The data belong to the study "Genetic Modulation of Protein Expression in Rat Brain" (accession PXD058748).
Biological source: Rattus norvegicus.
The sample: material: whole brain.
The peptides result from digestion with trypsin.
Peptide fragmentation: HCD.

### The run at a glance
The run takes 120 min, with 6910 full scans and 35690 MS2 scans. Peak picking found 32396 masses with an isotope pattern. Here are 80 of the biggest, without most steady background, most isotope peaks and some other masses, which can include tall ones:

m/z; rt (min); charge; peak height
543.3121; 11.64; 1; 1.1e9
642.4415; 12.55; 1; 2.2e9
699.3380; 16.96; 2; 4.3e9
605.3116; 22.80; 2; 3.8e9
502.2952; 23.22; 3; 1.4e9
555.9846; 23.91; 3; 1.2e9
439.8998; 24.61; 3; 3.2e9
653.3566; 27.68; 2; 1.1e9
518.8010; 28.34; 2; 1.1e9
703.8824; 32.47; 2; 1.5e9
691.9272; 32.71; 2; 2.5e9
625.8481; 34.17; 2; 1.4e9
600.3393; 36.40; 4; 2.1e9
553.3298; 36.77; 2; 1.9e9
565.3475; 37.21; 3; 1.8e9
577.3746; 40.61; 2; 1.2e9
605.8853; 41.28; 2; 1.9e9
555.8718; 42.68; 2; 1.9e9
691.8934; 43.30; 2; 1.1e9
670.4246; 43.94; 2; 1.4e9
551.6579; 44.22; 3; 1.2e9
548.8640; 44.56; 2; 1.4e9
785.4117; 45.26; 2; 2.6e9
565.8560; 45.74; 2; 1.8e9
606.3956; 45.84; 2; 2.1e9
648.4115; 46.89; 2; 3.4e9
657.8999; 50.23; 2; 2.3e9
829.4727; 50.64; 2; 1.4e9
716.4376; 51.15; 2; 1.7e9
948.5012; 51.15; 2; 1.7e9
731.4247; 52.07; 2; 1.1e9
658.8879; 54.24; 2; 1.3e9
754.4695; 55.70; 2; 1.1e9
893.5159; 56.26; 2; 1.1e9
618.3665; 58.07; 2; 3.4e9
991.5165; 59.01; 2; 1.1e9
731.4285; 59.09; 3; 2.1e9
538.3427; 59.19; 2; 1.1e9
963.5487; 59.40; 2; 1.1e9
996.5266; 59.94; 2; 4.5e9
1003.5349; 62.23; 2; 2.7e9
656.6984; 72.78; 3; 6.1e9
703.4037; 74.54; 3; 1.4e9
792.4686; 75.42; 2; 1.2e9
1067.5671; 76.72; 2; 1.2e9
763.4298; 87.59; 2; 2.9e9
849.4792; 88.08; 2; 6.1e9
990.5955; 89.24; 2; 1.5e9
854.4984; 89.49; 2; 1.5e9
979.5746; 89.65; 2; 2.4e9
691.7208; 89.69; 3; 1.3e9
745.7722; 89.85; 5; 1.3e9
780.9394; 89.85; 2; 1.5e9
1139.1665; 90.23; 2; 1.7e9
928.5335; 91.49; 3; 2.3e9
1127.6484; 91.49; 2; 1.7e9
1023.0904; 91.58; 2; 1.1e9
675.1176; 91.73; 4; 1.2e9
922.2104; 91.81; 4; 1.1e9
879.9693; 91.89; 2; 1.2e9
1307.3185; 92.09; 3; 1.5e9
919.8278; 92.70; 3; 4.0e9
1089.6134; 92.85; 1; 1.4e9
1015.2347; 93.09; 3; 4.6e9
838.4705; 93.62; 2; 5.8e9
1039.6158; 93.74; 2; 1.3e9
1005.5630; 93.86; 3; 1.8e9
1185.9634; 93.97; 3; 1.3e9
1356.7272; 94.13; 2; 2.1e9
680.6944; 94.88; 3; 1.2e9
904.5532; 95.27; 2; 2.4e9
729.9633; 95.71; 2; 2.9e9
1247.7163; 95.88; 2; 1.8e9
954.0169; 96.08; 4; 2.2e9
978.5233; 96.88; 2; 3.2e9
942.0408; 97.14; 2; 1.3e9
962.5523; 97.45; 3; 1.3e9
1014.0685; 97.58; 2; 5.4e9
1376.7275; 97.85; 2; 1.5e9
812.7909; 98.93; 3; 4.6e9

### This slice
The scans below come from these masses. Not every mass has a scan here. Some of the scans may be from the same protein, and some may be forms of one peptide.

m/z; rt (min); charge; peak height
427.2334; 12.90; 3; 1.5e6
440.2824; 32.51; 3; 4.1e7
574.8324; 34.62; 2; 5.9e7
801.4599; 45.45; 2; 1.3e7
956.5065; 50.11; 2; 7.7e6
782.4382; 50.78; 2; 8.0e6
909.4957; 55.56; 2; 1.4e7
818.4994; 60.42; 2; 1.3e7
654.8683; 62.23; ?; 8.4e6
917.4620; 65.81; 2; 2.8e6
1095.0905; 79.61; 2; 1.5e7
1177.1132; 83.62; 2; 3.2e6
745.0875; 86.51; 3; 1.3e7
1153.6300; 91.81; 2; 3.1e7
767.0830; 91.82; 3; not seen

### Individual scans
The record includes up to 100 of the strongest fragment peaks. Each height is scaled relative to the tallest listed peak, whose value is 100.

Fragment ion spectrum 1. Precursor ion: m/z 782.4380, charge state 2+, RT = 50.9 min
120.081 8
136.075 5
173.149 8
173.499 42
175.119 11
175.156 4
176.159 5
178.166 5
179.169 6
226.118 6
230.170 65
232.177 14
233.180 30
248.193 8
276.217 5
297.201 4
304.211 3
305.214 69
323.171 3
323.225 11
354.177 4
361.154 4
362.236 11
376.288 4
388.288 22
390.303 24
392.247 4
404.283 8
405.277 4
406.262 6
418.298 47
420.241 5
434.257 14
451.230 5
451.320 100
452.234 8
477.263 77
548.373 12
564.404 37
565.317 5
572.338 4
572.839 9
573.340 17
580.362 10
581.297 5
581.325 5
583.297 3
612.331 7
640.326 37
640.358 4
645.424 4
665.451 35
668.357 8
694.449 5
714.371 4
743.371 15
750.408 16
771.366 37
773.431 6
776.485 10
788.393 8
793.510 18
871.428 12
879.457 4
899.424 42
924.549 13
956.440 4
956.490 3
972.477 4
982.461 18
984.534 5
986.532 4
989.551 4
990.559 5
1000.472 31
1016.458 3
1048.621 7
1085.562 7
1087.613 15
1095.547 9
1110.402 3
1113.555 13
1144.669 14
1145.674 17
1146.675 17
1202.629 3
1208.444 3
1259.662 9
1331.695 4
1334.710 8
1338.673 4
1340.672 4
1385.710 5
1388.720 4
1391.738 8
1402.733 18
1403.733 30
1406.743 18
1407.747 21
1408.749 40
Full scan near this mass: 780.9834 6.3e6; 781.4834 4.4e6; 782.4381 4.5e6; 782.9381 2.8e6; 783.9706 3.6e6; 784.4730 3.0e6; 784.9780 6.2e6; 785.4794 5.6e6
Best candidate: (tmtpro)-GDYMQTLK(tmtpro) (very high)
Peak assignments:
- 451.320: y1
- 477.263: b2
- 305.214: whole tag
- 899.424: b5
- 564.404: y2
- 640.326: b3
- 771.366: b4
- 665.451: y3
- 1000.472: b6
- 793.510: y4
- 982.461: b6-H2O
- 743.371: a4
- 1087.613: y6
- 924.549: y5
- 1113.555: b7
- 871.428: a5
- 362.236: b1
- 776.485: y4-NH3
- 1095.547: b7-H2O
- 612.331: a3
- 1085.562: a7
- 773.431: precursor-H2O 2+
- 136.075: Imm-Y
- 361.154: internal MQT
- 972.477: a6
- 1202.629: y7

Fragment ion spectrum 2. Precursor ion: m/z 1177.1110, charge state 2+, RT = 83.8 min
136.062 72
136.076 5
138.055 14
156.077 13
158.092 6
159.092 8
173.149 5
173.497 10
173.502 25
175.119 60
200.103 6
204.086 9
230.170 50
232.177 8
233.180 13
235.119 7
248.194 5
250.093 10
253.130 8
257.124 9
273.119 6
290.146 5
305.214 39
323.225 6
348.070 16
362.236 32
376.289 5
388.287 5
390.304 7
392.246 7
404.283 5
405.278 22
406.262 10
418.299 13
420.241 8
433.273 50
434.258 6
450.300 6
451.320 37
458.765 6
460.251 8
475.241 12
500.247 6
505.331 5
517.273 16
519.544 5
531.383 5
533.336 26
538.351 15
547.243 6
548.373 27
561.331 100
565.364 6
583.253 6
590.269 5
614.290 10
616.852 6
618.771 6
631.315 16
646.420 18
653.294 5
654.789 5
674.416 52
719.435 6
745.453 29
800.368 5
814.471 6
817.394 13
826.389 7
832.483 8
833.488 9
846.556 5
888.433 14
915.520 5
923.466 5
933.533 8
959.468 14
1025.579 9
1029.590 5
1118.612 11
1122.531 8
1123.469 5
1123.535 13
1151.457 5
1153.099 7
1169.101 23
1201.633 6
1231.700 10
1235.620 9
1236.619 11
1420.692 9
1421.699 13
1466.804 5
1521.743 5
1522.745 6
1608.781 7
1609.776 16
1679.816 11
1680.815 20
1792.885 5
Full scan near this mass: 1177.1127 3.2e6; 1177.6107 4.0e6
Best candidate: (tmtpro)-GAQIASTGQLYAAWNGGLDR (very high)
Peak assignments:
- 561.331: b3
- 175.119: y1
- 674.416: b4
- 433.273: b2
- 305.214: whole tag
- 362.236: b1
- 745.453: b5
- 533.336: a3
- 405.278: a2
- 1680.815: y16 13C
- 646.420: a4
- 631.315: y6
- 517.273: y5
- 959.468: y9
- 888.433: y8
- 817.394: y7
- 1421.699: y13 13C
- 1236.619: y11 13C
- 1118.612: b9
- 1679.816: y16
- 614.290: y6-NH3
- 1231.700: b10
- 1235.620: y11
- 1420.692: y13
- 832.483: b6
- 933.533: b7
- 460.251: y4
- 1122.531: y10
- 159.092: Imm-W
- 1608.781: y15
- 158.092: y1-NH3
- 273.119: y2-NH3
- 1522.745: y14 13C
- 200.103: internal AQ
- 500.247: y5-NH3
- 814.471: b6-H2O
- 136.076: Imm-Y
- 1792.885: y17
- 800.368: y7-NH3
- 290.146: y2
- 915.520: b7-H2O
- 1521.743: y14

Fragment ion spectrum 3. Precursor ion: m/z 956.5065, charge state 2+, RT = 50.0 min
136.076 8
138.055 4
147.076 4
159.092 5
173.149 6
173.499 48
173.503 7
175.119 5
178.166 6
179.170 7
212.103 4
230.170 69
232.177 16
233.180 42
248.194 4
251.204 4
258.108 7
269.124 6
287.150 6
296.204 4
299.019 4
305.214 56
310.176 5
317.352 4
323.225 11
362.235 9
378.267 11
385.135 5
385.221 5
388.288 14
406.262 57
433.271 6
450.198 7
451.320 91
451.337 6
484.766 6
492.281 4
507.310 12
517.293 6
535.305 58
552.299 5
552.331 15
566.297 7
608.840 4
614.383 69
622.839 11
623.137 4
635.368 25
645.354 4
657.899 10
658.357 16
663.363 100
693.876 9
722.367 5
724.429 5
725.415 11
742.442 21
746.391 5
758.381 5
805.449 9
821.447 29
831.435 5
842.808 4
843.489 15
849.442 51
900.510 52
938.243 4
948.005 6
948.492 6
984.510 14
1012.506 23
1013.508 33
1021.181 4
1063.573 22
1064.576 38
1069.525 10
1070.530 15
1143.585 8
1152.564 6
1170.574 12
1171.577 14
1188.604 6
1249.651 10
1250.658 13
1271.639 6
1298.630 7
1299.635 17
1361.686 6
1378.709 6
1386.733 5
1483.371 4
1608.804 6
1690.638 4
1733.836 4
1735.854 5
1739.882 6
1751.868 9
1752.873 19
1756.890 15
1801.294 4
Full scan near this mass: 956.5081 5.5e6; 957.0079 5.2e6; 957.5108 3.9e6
Best candidate: (tmtpro)-TEQWYGTQYK(tmtpro) (very high)
Peak assignments:
- 663.363: b3
- 451.320: y1
- 614.383: y2
- 535.305: b2
- 406.262: b1
- 305.214: whole tag
- 900.510: y5
- 849.442: b4
- 821.447: a4
- 635.368: a3
- 1012.506: b5
- 1063.573: y6
- 742.442: y3
- 843.489: y4
- 1171.577: b7 13C
- 984.510: a5
- 1250.658: y7 13C
- 507.310: a2
- 1170.574: b7
- 725.415: y3-NH3
- 378.267: a1
- 1069.525: b6
- 1249.651: y7
- 136.076: Imm-Y
- 1298.630: b8
- 450.198: internal YGTQ
- 258.108: internal EQ
- 1152.564: b7-H2O
- 517.293: b2-H2O
- 831.435: b4-H2O
- 724.429: y3-H2O
- 159.092: Imm-W
- 645.354: b3-H2O

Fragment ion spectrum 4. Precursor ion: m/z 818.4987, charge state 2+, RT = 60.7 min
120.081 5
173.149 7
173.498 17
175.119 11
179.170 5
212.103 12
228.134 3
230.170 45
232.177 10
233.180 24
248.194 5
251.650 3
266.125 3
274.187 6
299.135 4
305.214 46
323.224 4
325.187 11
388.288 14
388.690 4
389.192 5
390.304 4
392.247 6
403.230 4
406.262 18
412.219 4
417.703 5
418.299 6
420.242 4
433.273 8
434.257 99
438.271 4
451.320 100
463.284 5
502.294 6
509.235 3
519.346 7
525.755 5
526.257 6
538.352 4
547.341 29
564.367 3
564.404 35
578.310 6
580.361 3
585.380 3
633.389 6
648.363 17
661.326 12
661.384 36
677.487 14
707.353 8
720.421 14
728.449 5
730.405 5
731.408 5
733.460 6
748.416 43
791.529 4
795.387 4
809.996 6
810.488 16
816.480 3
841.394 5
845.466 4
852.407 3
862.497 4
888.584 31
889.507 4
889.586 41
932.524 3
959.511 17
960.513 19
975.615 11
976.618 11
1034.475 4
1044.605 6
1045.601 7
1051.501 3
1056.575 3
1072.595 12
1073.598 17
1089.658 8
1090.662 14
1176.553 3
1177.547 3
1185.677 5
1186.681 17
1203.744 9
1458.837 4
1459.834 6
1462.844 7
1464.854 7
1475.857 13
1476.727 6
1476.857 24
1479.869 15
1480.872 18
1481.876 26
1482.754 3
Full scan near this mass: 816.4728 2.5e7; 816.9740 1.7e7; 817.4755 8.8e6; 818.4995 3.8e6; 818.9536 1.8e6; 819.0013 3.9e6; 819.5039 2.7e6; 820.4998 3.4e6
Best candidate: (tmtpro)-EINSPNLLK(tmtpro) (very high)
Peak assignments:
- 451.320: y1
- 434.257: b1
- 305.214: whole tag
- 748.416: b4
- 661.384: b3
- 564.404: y2
- 888.584: y5
- 547.341: b2
- 960.513: b6 13C
- 406.262: a1
- 959.511: b6
- 677.487: y3
- 720.421: a4
- 212.103: internal PN
- 1072.595: b7
- 976.618: y6 13C
- 325.187: internal PNL
- 975.615: y6
- 1089.658: y7
- 519.346: a2
- 1045.601: a7 13C
- 1044.605: a7
- 633.389: a3
- 1185.677: b8
- 730.405: b4-H2O
- 438.271: internal PNLL
- 845.466: b5
- 412.219: internal INSP
- 791.529: y4
- 299.135: internal NSP
- 228.134: internal IN

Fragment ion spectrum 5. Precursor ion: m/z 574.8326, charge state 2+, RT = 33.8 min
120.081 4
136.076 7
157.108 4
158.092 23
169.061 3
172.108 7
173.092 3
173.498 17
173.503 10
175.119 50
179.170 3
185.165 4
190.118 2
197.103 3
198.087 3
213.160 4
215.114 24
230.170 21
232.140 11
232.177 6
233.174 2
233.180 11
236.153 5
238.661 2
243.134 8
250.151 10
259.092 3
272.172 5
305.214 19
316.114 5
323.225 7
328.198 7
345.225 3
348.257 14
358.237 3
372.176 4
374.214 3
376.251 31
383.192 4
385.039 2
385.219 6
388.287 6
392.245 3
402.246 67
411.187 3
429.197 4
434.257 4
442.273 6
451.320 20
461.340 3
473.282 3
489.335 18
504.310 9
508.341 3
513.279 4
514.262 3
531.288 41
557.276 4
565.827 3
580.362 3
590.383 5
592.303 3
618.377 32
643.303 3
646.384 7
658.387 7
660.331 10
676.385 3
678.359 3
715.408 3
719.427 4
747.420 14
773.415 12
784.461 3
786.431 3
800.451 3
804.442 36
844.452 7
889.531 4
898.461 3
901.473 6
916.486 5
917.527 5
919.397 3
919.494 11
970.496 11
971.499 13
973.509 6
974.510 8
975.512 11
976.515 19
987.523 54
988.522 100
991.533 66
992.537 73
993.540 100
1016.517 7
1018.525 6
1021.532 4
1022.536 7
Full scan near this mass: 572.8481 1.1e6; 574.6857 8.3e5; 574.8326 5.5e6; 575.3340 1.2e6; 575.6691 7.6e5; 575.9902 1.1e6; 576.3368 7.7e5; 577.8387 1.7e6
Best candidate: (tmtpro)-ALEEGLGR (very high)
Peak assignments:
- 402.246: y4
- 175.119: y1
- 531.288: y5
- 804.442: b5
- 618.377: b3
- 376.251: b1
- 215.114: y2-NH3
- 158.092: y1-NH3
- 305.214: whole tag
- 489.335: b2
- 747.420: b4
- 348.257: a1
- 773.415: y7
- 232.140: y2
- 660.331: y6
- 328.198: y3-NH3
- 385.219: y4-NH3
- 590.383: a3
- 316.114: internal EEG
- 917.527: b6
- 719.427: a4
- 157.108: y1-H2O
- 429.197: internal LEEG
- 513.279: y5-H2O
- 372.176: internal LEE
- 889.531: a6
- 565.827: precursor-H2O 2+
- 345.225: y3
- 461.340: a2
- 786.431: b5-H2O
- 514.262: y5-NH3
- 643.303: y6-NH3

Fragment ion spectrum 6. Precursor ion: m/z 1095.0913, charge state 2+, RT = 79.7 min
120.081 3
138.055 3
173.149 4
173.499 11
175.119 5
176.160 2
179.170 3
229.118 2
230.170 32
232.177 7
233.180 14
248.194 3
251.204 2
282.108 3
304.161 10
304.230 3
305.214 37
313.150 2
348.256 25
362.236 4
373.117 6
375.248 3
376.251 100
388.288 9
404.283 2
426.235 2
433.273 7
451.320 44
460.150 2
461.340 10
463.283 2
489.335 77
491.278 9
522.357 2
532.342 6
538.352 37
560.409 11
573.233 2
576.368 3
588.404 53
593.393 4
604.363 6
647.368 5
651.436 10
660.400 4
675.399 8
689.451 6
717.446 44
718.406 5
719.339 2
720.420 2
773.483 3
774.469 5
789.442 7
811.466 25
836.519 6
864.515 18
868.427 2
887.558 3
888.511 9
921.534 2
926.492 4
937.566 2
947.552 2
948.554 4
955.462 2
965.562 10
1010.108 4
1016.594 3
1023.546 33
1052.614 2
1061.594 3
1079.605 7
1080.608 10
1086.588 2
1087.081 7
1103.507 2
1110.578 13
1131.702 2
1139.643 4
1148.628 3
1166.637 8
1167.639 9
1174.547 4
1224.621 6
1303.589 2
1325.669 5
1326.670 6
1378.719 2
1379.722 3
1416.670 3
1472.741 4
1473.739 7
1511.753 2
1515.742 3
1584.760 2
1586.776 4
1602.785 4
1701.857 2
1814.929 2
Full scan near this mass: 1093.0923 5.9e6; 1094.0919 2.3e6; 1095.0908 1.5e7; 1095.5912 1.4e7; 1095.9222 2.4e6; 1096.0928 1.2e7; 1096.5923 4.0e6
Best candidate: (tmtpro)-ALVEFTNSPDC(cam)LSK(tmtpro) (very high)
Peak assignments:
- 376.251: b1
- 489.335: b2
- 588.404: b3
- 717.446: b4
- 451.320: y1
- 305.214: whole tag
- 538.352: y2
- 1023.546: y6
- 348.256: a1
- 811.466: y4
- 864.515: b5
- 1110.578: y7
- 560.409: a3
- 651.436: y3
- 461.340: a2
- 965.562: b6
- 1167.639: b8 13C
- 1166.637: b8
- 1079.605: b7
- 373.117: internal PDC(cam)
- 1224.621: y8
- 1326.670: y9 13C
- 689.451: a4
- 836.519: a5
- 1325.669: y9
- 926.492: y5
- 1472.741: y10
- 1379.722: b10 13C
- 120.081: Imm-F
- 1148.628: b8-H2O
- 1061.594: b7-H2O
- 1584.760: y11-NH3
- 573.233: internal PDC(cam)LS
- 1378.719: b10
- 1086.588: precursor-NH3 2+
- 460.150: internal SPDC(cam)
- 947.552: b6-H2O
- 937.566: a6
- 229.118: internal VE
Probable co-eluting peptide: (tmtpro)-GEIAVLEATVQNNQDER/2 at m/z 1095.57, with y1 175.119, y2 304.161, b2 491.278, b3 604.363, b4 675.399, b5 774.469, b7 1016.594, y9 1103.507, y10 1174.547, y11 1303.589, y12 1416.670, y13 1515.742, y14 1586.776

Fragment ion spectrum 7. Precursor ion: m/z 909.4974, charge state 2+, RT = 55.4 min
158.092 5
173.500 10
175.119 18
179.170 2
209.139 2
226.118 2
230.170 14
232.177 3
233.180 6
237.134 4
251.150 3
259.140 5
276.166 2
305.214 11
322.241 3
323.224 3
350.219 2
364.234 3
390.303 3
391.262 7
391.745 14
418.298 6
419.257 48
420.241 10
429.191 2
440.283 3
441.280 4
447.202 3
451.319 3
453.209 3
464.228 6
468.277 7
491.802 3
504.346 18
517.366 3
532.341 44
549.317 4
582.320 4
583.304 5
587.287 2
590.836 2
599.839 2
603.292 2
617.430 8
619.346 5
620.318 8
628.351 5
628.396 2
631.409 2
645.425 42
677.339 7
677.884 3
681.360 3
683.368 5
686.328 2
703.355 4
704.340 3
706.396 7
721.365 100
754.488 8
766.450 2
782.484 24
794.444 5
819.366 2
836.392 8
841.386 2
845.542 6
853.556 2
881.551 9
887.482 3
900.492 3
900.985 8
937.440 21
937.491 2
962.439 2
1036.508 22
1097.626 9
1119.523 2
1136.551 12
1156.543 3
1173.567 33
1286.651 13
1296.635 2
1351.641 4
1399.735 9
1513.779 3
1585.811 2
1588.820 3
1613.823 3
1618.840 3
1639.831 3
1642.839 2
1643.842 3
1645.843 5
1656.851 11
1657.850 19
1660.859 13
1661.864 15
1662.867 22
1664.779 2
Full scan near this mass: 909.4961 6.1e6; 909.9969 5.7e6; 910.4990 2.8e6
Best candidate: (tmtpro)-NLLHVTDTGVGMTR (very high)
Peak assignments:
- 721.365: y7
- 419.257: b1
- 532.341: b2
- 645.425: b3
- 1173.567: y11
- 782.484: b4
- 1036.508: y10
- 937.440: y9
- 175.119: y1
- 504.346: a2
- 1286.651: y12
- 305.214: whole tag
- 1097.626: b7
- 1399.735: y13
- 881.551: b5
- 620.318: y6
- 754.488: a4
- 617.430: a3
- 900.985: precursor-NH3 2+
- 836.392: y8
- 706.396: b11 2+
- 391.262: a1
- 464.228: y4
- 628.351: b9 2+
- 259.140: y2-NH3
- 619.346: b9-H2O 2+
- 158.092: y1-NH3
- 703.355: y7-H2O
- 549.317: b7 2+
- 237.134: internal HV
- 677.884: b10 2+
- 447.202: y4-NH3
- 453.209: internal HVTD
- 1156.543: y11-NH3
- 900.492: precursor-H2O 2+
- 704.340: y7-NH3
- 251.150: internal LH
- 364.234: internal LLH
- 590.836: b8-H2O 2+
- 819.366: y8-NH3
- 350.219: internal LHV
- 587.287: y11 2+
- 599.839: b8 2+
- 603.292: y6-NH3
- 853.556: a5
- 209.139: internal HV-CO
- 276.166: y2
- 628.396: b3-NH3

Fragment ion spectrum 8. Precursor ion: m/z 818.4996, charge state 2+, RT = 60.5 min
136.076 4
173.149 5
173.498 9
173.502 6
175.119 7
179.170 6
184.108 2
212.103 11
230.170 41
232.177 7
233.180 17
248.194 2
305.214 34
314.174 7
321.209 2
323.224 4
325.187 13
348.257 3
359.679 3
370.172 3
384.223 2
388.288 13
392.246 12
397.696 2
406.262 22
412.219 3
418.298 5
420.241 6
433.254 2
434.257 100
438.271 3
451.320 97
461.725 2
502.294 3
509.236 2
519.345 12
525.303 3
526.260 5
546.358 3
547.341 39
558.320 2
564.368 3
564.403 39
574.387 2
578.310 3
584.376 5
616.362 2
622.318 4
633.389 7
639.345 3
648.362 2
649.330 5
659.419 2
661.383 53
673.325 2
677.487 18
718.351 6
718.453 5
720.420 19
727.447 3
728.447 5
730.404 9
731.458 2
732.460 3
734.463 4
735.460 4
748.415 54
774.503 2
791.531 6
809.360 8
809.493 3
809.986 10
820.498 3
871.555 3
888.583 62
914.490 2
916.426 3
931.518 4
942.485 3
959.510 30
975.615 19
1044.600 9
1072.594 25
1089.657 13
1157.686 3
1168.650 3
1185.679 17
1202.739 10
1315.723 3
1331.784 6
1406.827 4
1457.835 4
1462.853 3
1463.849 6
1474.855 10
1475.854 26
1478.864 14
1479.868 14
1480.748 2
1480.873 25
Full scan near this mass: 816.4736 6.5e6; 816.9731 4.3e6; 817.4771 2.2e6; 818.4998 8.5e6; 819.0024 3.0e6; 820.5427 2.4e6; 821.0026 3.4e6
Same precursor as scan 4 and at about the same time. The peaks in common include that scan's b8, y1, y2, y3, y4, y5, y6 and y7.
Best candidate: (tmtpro)-EINSPNLLK(tmtpro) (very high)
Peak assignments:
- 434.257: b1
- 451.320: y1
- 888.583: y5
- 748.415: b4
- 661.383: b3
- 564.403: y2
- 547.341: b2
- 305.214: whole tag
- 959.510: b6
- 1072.594: b7
- 406.262: a1
- 720.420: a4
- 975.615: y6
- 677.487: y3
- 1185.679: b8
- 1089.657: y7
- 325.187: internal PNL
- 519.345: a2
- 212.103: internal PN
- 809.986: precursor-NH3 2+
- 1202.739: y8
- 730.404: b4-H2O
- 1044.600: a7
- 633.389: a3
- 791.531: y4
- 931.518: a6
- 942.485: b6-NH3
- 438.271: internal PNLL
- 809.493: precursor-H2O 2+
- 412.219: internal INSP
- 1157.686: a8
- 871.555: y5-NH3
- 1168.650: b8-NH3
- 774.503: y4-NH3
- 184.108: internal PN-CO

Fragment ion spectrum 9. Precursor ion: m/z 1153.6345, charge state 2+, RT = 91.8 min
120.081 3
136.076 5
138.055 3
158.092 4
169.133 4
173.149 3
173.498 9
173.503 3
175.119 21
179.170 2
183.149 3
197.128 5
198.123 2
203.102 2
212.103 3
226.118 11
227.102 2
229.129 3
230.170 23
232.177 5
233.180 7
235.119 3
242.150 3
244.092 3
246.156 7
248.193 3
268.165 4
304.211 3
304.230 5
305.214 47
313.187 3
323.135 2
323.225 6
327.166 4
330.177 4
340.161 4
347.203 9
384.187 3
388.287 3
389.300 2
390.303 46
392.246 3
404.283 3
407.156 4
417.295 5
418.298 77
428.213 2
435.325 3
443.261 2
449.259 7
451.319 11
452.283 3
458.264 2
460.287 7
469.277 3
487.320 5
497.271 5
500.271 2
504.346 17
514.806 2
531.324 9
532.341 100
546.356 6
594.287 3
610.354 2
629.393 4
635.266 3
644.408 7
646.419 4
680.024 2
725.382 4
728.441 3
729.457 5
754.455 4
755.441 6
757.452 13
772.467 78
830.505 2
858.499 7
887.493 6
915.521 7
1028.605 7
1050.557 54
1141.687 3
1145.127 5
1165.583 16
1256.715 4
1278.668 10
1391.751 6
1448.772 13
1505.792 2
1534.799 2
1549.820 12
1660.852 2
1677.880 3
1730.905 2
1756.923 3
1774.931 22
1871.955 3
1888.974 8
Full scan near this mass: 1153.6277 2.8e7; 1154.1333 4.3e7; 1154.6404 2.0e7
Best candidate: (tmtpro)-LNPQTGLIDYDQLALTAR (very high)
Peak assignments:
- 532.341: b2
- 772.467: y7
- 418.298: b1
- 1050.557: y9
- 305.214: whole tag
- 390.303: a1
- 1774.931: y16
- 175.119: y1
- 504.346: a2
- 1165.583: y10
- 1448.772: y13
- 757.452: b4
- 1549.820: y14
- 226.118: internal PQ
- 1278.668: y11
- 347.203: y3
- 531.324: y5
- 1888.974: y17
- 858.499: b5
- 915.521: b6
- 460.287: y4
- 1028.605: b7
- 644.408: y6
- 246.156: y2
- 1391.751: y12
- 755.441: y7-NH3
- 887.493: y8
- 729.457: a4
- 497.271: internal PQTGL
- 1145.127: precursor-NH3 2+
- 136.076: Imm-Y
- 1256.715: b9
- 330.177: y3-NH3
- 754.455: y7-H2O
- 327.166: internal PQT
- 629.393: b3
- 407.156: internal YDQ
- 340.161: internal NPQ
- 158.092: y1-NH3
- 313.187: internal QLA
- 229.129: y2-NH3
- 1141.687: b8
- 1871.955: y17-NH3
- 212.103: internal NP
- 244.092: internal DQ
- 1756.923: y16-H2O
- 384.187: internal PQTG
- 1677.880: y15
- 242.150: internal QL
- 1660.852: y15-NH3
- 198.123: internal PQ-CO
- 830.505: a5
- 428.213: internal DQLA
- 610.354: internal PQTGLI
- 1534.799: b11
- 443.261: y4-NH3

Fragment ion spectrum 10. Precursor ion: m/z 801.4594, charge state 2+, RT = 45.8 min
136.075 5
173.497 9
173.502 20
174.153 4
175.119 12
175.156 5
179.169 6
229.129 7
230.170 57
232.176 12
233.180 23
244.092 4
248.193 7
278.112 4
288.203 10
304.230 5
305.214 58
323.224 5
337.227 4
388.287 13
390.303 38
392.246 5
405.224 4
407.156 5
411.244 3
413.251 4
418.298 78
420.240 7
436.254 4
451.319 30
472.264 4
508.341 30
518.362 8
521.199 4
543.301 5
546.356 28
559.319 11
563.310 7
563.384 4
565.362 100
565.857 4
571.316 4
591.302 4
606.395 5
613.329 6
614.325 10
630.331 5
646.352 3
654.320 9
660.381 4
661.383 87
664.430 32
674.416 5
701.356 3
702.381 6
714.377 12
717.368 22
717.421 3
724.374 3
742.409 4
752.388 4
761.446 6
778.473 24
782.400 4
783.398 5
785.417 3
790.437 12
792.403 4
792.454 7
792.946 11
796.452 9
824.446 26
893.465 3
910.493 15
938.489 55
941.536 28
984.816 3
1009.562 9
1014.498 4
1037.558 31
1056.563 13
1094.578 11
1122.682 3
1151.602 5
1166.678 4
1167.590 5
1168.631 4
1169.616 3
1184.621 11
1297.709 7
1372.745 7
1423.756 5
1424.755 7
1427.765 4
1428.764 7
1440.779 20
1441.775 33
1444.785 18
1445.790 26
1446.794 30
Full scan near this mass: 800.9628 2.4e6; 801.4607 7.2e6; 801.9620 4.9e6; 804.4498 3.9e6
Best candidate: (tmtpro)-LQDYNVGGK(tmtpro) (very high)
Peak assignments:
- 565.362: y3
- 661.383: b3
- 418.298: b1
- 305.214: whole tag
- 938.489: b5
- 390.303: a1
- 664.430: y4
- 1037.558: b6
- 451.319: y1
- 508.341: y2
- 941.536: y6
- 546.356: b2
- 824.446: b4
- 778.473: y5
- 910.493: a5
- 1056.563: y7
- 792.946: precursor-NH3 2+
- 1094.578: b7
- 1184.621: y8
- 1009.562: a6
- 796.452: a4
- 518.362: a2
- 792.454: precursor-H2O 2+
- 761.446: y5-NH3
- 1167.590: y8-NH3
- 1151.602: b8
- 136.075: Imm-Y
- 407.156: internal QDY
- 521.199: internal QDYN
- 244.092: internal QD
- 278.112: internal YN

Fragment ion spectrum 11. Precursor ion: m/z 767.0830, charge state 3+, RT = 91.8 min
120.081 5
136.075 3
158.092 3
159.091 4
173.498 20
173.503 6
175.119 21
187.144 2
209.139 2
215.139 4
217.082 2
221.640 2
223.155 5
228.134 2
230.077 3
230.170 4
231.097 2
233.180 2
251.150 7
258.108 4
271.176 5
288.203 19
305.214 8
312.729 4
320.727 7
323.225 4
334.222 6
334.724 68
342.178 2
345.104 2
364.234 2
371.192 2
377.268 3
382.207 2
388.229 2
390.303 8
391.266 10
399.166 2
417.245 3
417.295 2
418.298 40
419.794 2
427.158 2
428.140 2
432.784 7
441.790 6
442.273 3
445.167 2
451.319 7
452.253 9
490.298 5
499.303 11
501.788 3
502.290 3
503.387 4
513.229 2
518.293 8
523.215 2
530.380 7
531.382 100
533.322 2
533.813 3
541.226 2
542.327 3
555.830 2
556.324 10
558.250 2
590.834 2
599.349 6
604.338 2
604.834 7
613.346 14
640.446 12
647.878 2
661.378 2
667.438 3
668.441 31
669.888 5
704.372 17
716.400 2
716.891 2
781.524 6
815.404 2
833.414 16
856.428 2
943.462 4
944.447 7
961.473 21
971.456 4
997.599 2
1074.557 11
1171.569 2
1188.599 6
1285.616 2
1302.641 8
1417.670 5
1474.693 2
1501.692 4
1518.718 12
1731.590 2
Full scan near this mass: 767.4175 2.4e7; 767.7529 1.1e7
Best candidate: (tmtpro)-LLHITDNNLQEWTEIR (very high)
Peak assignments:
- 531.382: b2
- 334.724: b3 2+
- 418.298: b1
- 668.441: b3
- 175.119: y1
- 961.473: y7
- 288.203: y2
- 704.372: y5
- 833.414: y6
- 613.346: b8 2+
- 1518.718: y12
- 640.446: a3
- 1074.557: y8
- 499.303: b6 2+
- 391.266: b4 2+
- 556.324: b7 2+
- 305.214: whole tag
- 390.303: a1
- 1302.641: y10
- 518.293: y4
- 251.150: internal LH
- 944.447: y7-NH3
- 604.834: b8-NH3 2+
- 432.784: b5-H2O 2+
- 441.790: b5 2+
- 1188.599: y9
- 781.524: b4
- 1417.670: y11
- 669.888: b9 2+
- 223.155: internal LH-CO
- 490.298: b6-H2O 2+
- 271.176: y2-NH3
- 159.091: Imm-W
- 1501.692: y12-NH3
- 258.108: internal QE
- 503.387: a2
- 215.139: internal IT
- 943.462: y7-H2O
- 417.245: y3
- 158.092: y1-NH3
- 230.077: internal DN
- 231.097: internal TE
- 1285.616: y10-NH3
- 1171.569: y9-NH3
- 661.378: b9-NH3 2+
- 364.234: internal LHI
- 815.404: y6-H2O
- 217.082: internal TD
- 371.192: internal LQE
- 445.167: internal TDNN
- 997.599: b6
- 228.134: internal NL
- 604.338: b8-H2O 2+
- 187.144: internal IT-CO
- 342.178: internal NNL

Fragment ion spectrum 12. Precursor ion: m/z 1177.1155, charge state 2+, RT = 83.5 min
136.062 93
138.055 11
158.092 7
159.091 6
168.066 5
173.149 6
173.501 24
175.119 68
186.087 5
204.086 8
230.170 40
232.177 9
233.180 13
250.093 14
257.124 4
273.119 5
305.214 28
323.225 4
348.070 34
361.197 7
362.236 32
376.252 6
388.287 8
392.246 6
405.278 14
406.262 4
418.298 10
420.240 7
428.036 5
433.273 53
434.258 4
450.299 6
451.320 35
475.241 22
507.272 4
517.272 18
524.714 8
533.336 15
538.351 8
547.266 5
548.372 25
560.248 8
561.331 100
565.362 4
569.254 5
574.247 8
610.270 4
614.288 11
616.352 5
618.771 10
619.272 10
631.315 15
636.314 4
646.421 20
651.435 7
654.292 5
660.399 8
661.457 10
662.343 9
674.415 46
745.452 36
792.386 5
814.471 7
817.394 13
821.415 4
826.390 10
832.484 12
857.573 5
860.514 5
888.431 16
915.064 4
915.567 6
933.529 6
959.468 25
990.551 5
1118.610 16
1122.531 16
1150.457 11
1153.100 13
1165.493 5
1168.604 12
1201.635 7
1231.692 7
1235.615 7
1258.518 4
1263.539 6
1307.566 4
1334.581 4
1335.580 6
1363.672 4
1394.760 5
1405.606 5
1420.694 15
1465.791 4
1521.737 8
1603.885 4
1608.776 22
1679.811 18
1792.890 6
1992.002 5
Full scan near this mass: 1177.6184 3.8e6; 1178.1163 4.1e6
The same precursor as scan 2 and at about the same time. The peaks in common include scan 2's y9, y10, y11, y13, y14, y15, y16 and y17.
Best candidate: (tmtpro)-GAQIASTGQLYAAWNGGLDR (very high)
Peak assignments:
- 561.331: b3
- 175.119: y1
- 433.273: b2
- 674.415: b4
- 745.452: b5
- 362.236: b1
- 305.214: whole tag
- 959.468: y9
- 1608.776: y15
- 646.421: a4
- 1679.811: y16
- 517.272: y5
- 888.431: y8
- 1122.531: y10
- 1118.610: b9
- 533.336: a3
- 631.315: y6
- 1420.694: y13
- 405.278: a2
- 817.394: y7
- 832.484: b6
- 1168.604: precursor-NH3 2+
- 614.288: y6-NH3
- 1521.737: y14
- 1235.615: y11
- 158.092: y1-NH3
- 814.471: b6-H2O
- 1231.692: b10
- 933.529: b7
- 159.091: Imm-W
- 1792.890: y17
- 1992.002: y19
- 1394.760: b11
- 990.551: b8
- 273.119: y2-NH3
- 186.087: internal GQ
- 1363.672: y12
- 1465.791: b12

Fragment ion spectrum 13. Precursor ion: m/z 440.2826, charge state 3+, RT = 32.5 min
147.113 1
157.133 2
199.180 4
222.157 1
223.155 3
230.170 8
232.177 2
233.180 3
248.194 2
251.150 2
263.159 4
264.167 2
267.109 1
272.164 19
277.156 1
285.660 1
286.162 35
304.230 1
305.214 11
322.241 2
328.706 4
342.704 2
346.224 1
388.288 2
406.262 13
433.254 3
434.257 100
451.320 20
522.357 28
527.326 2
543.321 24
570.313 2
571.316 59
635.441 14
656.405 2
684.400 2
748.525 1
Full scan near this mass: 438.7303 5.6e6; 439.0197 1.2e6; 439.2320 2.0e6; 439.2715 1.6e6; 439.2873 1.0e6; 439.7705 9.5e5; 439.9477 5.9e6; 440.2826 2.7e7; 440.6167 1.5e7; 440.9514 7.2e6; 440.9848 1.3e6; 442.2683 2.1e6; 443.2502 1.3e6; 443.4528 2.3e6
Best candidate: (ac)-LATVGSLLAK(tmtpro) (very low)
Peak assignments:
- 522.357: y2
- 451.320: y1
- 635.441: y3
- 305.214: whole tag
- 748.525: y4

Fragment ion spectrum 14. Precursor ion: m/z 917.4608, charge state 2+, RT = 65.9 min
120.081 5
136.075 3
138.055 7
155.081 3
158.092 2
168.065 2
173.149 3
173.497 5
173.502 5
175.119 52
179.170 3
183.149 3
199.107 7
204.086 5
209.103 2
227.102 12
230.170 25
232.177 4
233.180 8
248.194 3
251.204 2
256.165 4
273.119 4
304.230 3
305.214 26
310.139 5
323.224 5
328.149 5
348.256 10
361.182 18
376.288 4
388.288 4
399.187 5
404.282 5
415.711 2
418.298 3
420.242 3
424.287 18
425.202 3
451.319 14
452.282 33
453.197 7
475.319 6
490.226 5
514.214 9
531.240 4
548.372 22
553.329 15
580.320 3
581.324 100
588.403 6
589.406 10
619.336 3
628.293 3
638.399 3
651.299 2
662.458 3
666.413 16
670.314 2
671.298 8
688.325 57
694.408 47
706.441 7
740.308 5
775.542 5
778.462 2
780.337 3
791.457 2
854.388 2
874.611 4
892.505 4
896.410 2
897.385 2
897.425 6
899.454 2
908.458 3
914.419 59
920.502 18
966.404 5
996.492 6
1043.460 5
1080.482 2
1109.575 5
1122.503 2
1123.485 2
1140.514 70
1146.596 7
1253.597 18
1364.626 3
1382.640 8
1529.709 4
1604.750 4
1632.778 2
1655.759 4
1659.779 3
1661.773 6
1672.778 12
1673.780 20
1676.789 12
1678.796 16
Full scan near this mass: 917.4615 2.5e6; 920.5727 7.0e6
Best candidate: (tmtpro)-FEIPEPEPTEADR (very high)
Peak assignments:
- 581.324: b2
- 1140.514: y10
- 914.419: y8
- 688.325: y6
- 175.119: y1
- 694.408: b3
- 452.282: b1
- 305.214: whole tag
- 424.287: a1
- 361.182: y3
- 920.502: b5
- 1253.597: y11
- 666.413: a3
- 553.329: a2
- 227.102: internal PE
- 514.214: internal PTEAD
- 671.298: y6-NH3
- 1382.640: y12
- 199.107: internal PT
- 453.197: internal PEPE
- 1146.596: b7
- 328.149: internal EPT
- 120.081: Imm-F
- 399.187: internal PTEA
- 310.139: internal EPT-H2O
- 1043.460: y9
- 490.226: y4
- 892.505: a5
- 273.119: y2-NH3
- 425.202: internal PEPT
- 908.458: precursor-H2O 2+
- 1364.626: y12-H2O
- 1123.485: y10-NH3
- 896.410: y8-H2O
- 158.092: y1-NH3
- 897.385: y8-NH3
- 670.314: y6-H2O
- 1122.503: y10-H2O
- 791.457: b4
- 651.299: internal PEPEPT

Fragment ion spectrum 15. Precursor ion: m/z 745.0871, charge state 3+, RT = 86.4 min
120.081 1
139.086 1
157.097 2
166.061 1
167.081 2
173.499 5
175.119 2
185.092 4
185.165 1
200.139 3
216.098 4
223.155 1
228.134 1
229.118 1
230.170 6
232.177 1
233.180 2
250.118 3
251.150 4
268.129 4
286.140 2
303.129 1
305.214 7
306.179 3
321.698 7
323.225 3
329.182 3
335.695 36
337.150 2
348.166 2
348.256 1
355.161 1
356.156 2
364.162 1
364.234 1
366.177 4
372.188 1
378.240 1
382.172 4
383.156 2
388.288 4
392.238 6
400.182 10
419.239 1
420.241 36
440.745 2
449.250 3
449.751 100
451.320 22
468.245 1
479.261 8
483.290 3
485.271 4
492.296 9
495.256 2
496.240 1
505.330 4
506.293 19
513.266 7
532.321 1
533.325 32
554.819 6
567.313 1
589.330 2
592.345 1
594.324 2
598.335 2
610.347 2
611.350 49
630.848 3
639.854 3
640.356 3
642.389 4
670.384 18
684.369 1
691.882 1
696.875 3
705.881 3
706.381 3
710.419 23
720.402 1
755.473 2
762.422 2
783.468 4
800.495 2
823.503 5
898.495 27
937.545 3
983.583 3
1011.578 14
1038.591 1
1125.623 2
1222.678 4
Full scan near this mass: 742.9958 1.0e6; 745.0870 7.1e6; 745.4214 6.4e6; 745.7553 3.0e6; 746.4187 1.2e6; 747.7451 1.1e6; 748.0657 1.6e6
Best candidate: (tmtpro)-DIHLDLPSTNLVC(cam)K(tmtpro) (very high)
Peak assignments:
- 449.751: b5 2+
- 611.350: y2
- 335.695: b3 2+
- 420.241: b1
- 533.325: b2
- 898.495: b5
- 710.419: y3
- 451.320: y1
- 506.293: b6 2+
- 670.384: b3
- 1011.578: b6
- 400.182: internal PSTN
- 479.261: internal IHLD
- 305.214: whole tag
- 513.266: internal PSTNL
- 392.238: b4 2+
- 554.819: b7 2+
- 823.503: y4
- 783.468: b4
- 642.389: a3
- 268.129: internal PST-H2O
- 1222.678: y8
- 251.150: internal IH
- 366.177: internal HLD
- 185.092: internal PS
- 216.098: internal TN
- 505.330: a2
- 306.179: y2 2+
- 696.875: b10-H2O 2+
- 937.545: y5
- 640.356: b9-H2O 2+ 13C
- 200.139: internal NL-CO
- 639.854: b9-H2O 2+
- 983.583: a6
- 329.182: internal TNL
- 706.381: b10 2+ 13C
- 705.881: b10 2+
- 589.330: b8-H2O 2+
- 598.335: b8 2+
- 167.081: internal PS-H2O
- 286.140: internal PST
- 440.745: b5-H2O 2+
- 762.422: b11 2+
- 157.097: internal PS-CO
- 1125.623: y7
- 755.473: a4
- 594.324: y2-NH3
- 228.134: internal NL
- 229.118: internal LD
- 223.155: internal IH-CO
- 303.129: internal STN
- 1038.591: y6
- 364.234: internal IHL

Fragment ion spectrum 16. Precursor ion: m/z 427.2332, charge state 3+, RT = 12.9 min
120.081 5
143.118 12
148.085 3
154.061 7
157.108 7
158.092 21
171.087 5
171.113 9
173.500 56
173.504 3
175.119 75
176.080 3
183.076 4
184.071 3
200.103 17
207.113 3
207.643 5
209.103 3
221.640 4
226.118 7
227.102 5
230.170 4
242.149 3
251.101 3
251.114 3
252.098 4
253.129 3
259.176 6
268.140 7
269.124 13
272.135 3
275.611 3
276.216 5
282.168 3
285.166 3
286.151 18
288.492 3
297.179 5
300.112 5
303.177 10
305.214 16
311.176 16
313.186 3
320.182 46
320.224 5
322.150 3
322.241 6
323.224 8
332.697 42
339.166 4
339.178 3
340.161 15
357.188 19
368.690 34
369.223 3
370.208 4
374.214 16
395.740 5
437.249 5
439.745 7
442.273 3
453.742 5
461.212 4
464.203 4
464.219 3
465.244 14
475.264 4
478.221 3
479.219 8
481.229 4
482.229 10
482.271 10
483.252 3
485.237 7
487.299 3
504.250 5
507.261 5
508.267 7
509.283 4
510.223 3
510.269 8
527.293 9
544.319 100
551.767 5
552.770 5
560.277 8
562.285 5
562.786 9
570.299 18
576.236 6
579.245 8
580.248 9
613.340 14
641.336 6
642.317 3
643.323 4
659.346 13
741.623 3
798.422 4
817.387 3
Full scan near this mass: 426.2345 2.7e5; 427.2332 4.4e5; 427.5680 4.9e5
Best candidate: (tmtpro)-C(cam)RDGLAQR (very high)
Peak assignments:
- 544.319: y5
- 175.119: y1
- 368.690: b3 2+
- 158.092: y1-NH3
- 357.188: y3-NH3
- 286.151: y2-NH3
- 311.176: b2 2+
- 374.214: y3
- 305.214: whole tag
- 465.244: b1
- 659.346: y6
- 303.177: y2
- 527.293: y5-NH3
- 157.108: y1-H2O
- 641.336: y6-H2O
- 453.742: b5 2+
- 437.249: a1
- 798.422: y7-NH3
- 370.208: internal GLAQ
- 242.149: internal GLA
- 487.299: y4
- 642.317: y6-NH3
- 313.186: internal LAQ
- 285.166: y2-H2O

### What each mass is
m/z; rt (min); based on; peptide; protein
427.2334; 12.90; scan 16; (tmtpro)-C(cam)RDGLAQR; Bcan
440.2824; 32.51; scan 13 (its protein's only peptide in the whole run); (ac)-LATVGSLLAK(tmtpro) (only a guess); Cyp2j16, if the peptide is right (rests on one peptide)
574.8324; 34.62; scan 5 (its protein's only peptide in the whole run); (tmtpro)-ALEEGLGR; Pnpla6 (rests on one peptide)
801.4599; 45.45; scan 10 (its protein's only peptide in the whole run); (tmtpro)-LQDYNVGGK(tmtpro); Bag6 (rests on one peptide)
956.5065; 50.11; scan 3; (tmtpro)-TEQWYGTQYK(tmtpro); Ide
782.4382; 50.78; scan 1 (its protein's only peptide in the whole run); (tmtpro)-GDYMQTLK(tmtpro); Ttyh2 (rests on one peptide)
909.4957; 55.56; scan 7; (tmtpro)-NLLHVTDTGVGMTR; Hsp90b1
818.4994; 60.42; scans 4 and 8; (tmtpro)-EINSPNLLK(tmtpro); Sos1
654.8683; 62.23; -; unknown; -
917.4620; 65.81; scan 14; (tmtpro)-FEIPEPEPTEADR; Sos1
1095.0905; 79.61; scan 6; (tmtpro)-ALVEFTNSPDC(cam)LSK(tmtpro); Xpo7
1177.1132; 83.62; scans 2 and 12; (tmtpro)-GAQIASTGQLYAAWNGGLDR; Bcan
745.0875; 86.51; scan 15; (tmtpro)-DIHLDLPSTNLVC(cam)K(tmtpro); Son
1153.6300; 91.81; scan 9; (tmtpro)-LNPQTGLIDYDQLALTAR; Shmt2
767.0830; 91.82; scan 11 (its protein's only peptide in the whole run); (tmtpro)-LLHITDNNLQEWTEIR; Tbcel (rests on one peptide)

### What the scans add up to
- Scans 2, 12 and 16: 2 peptides of Brevican core protein (Bcan, P55068). These scans cover residues 280-299 and 820-827 of its 883 residues.
- Scans 4, 8 and 14: 2 peptides of Son of sevenless homolog 1 (Drosophila) (Sos1, A6H9Q3). These scans cover residues 648-660 and 815-823 of its 1319 residues.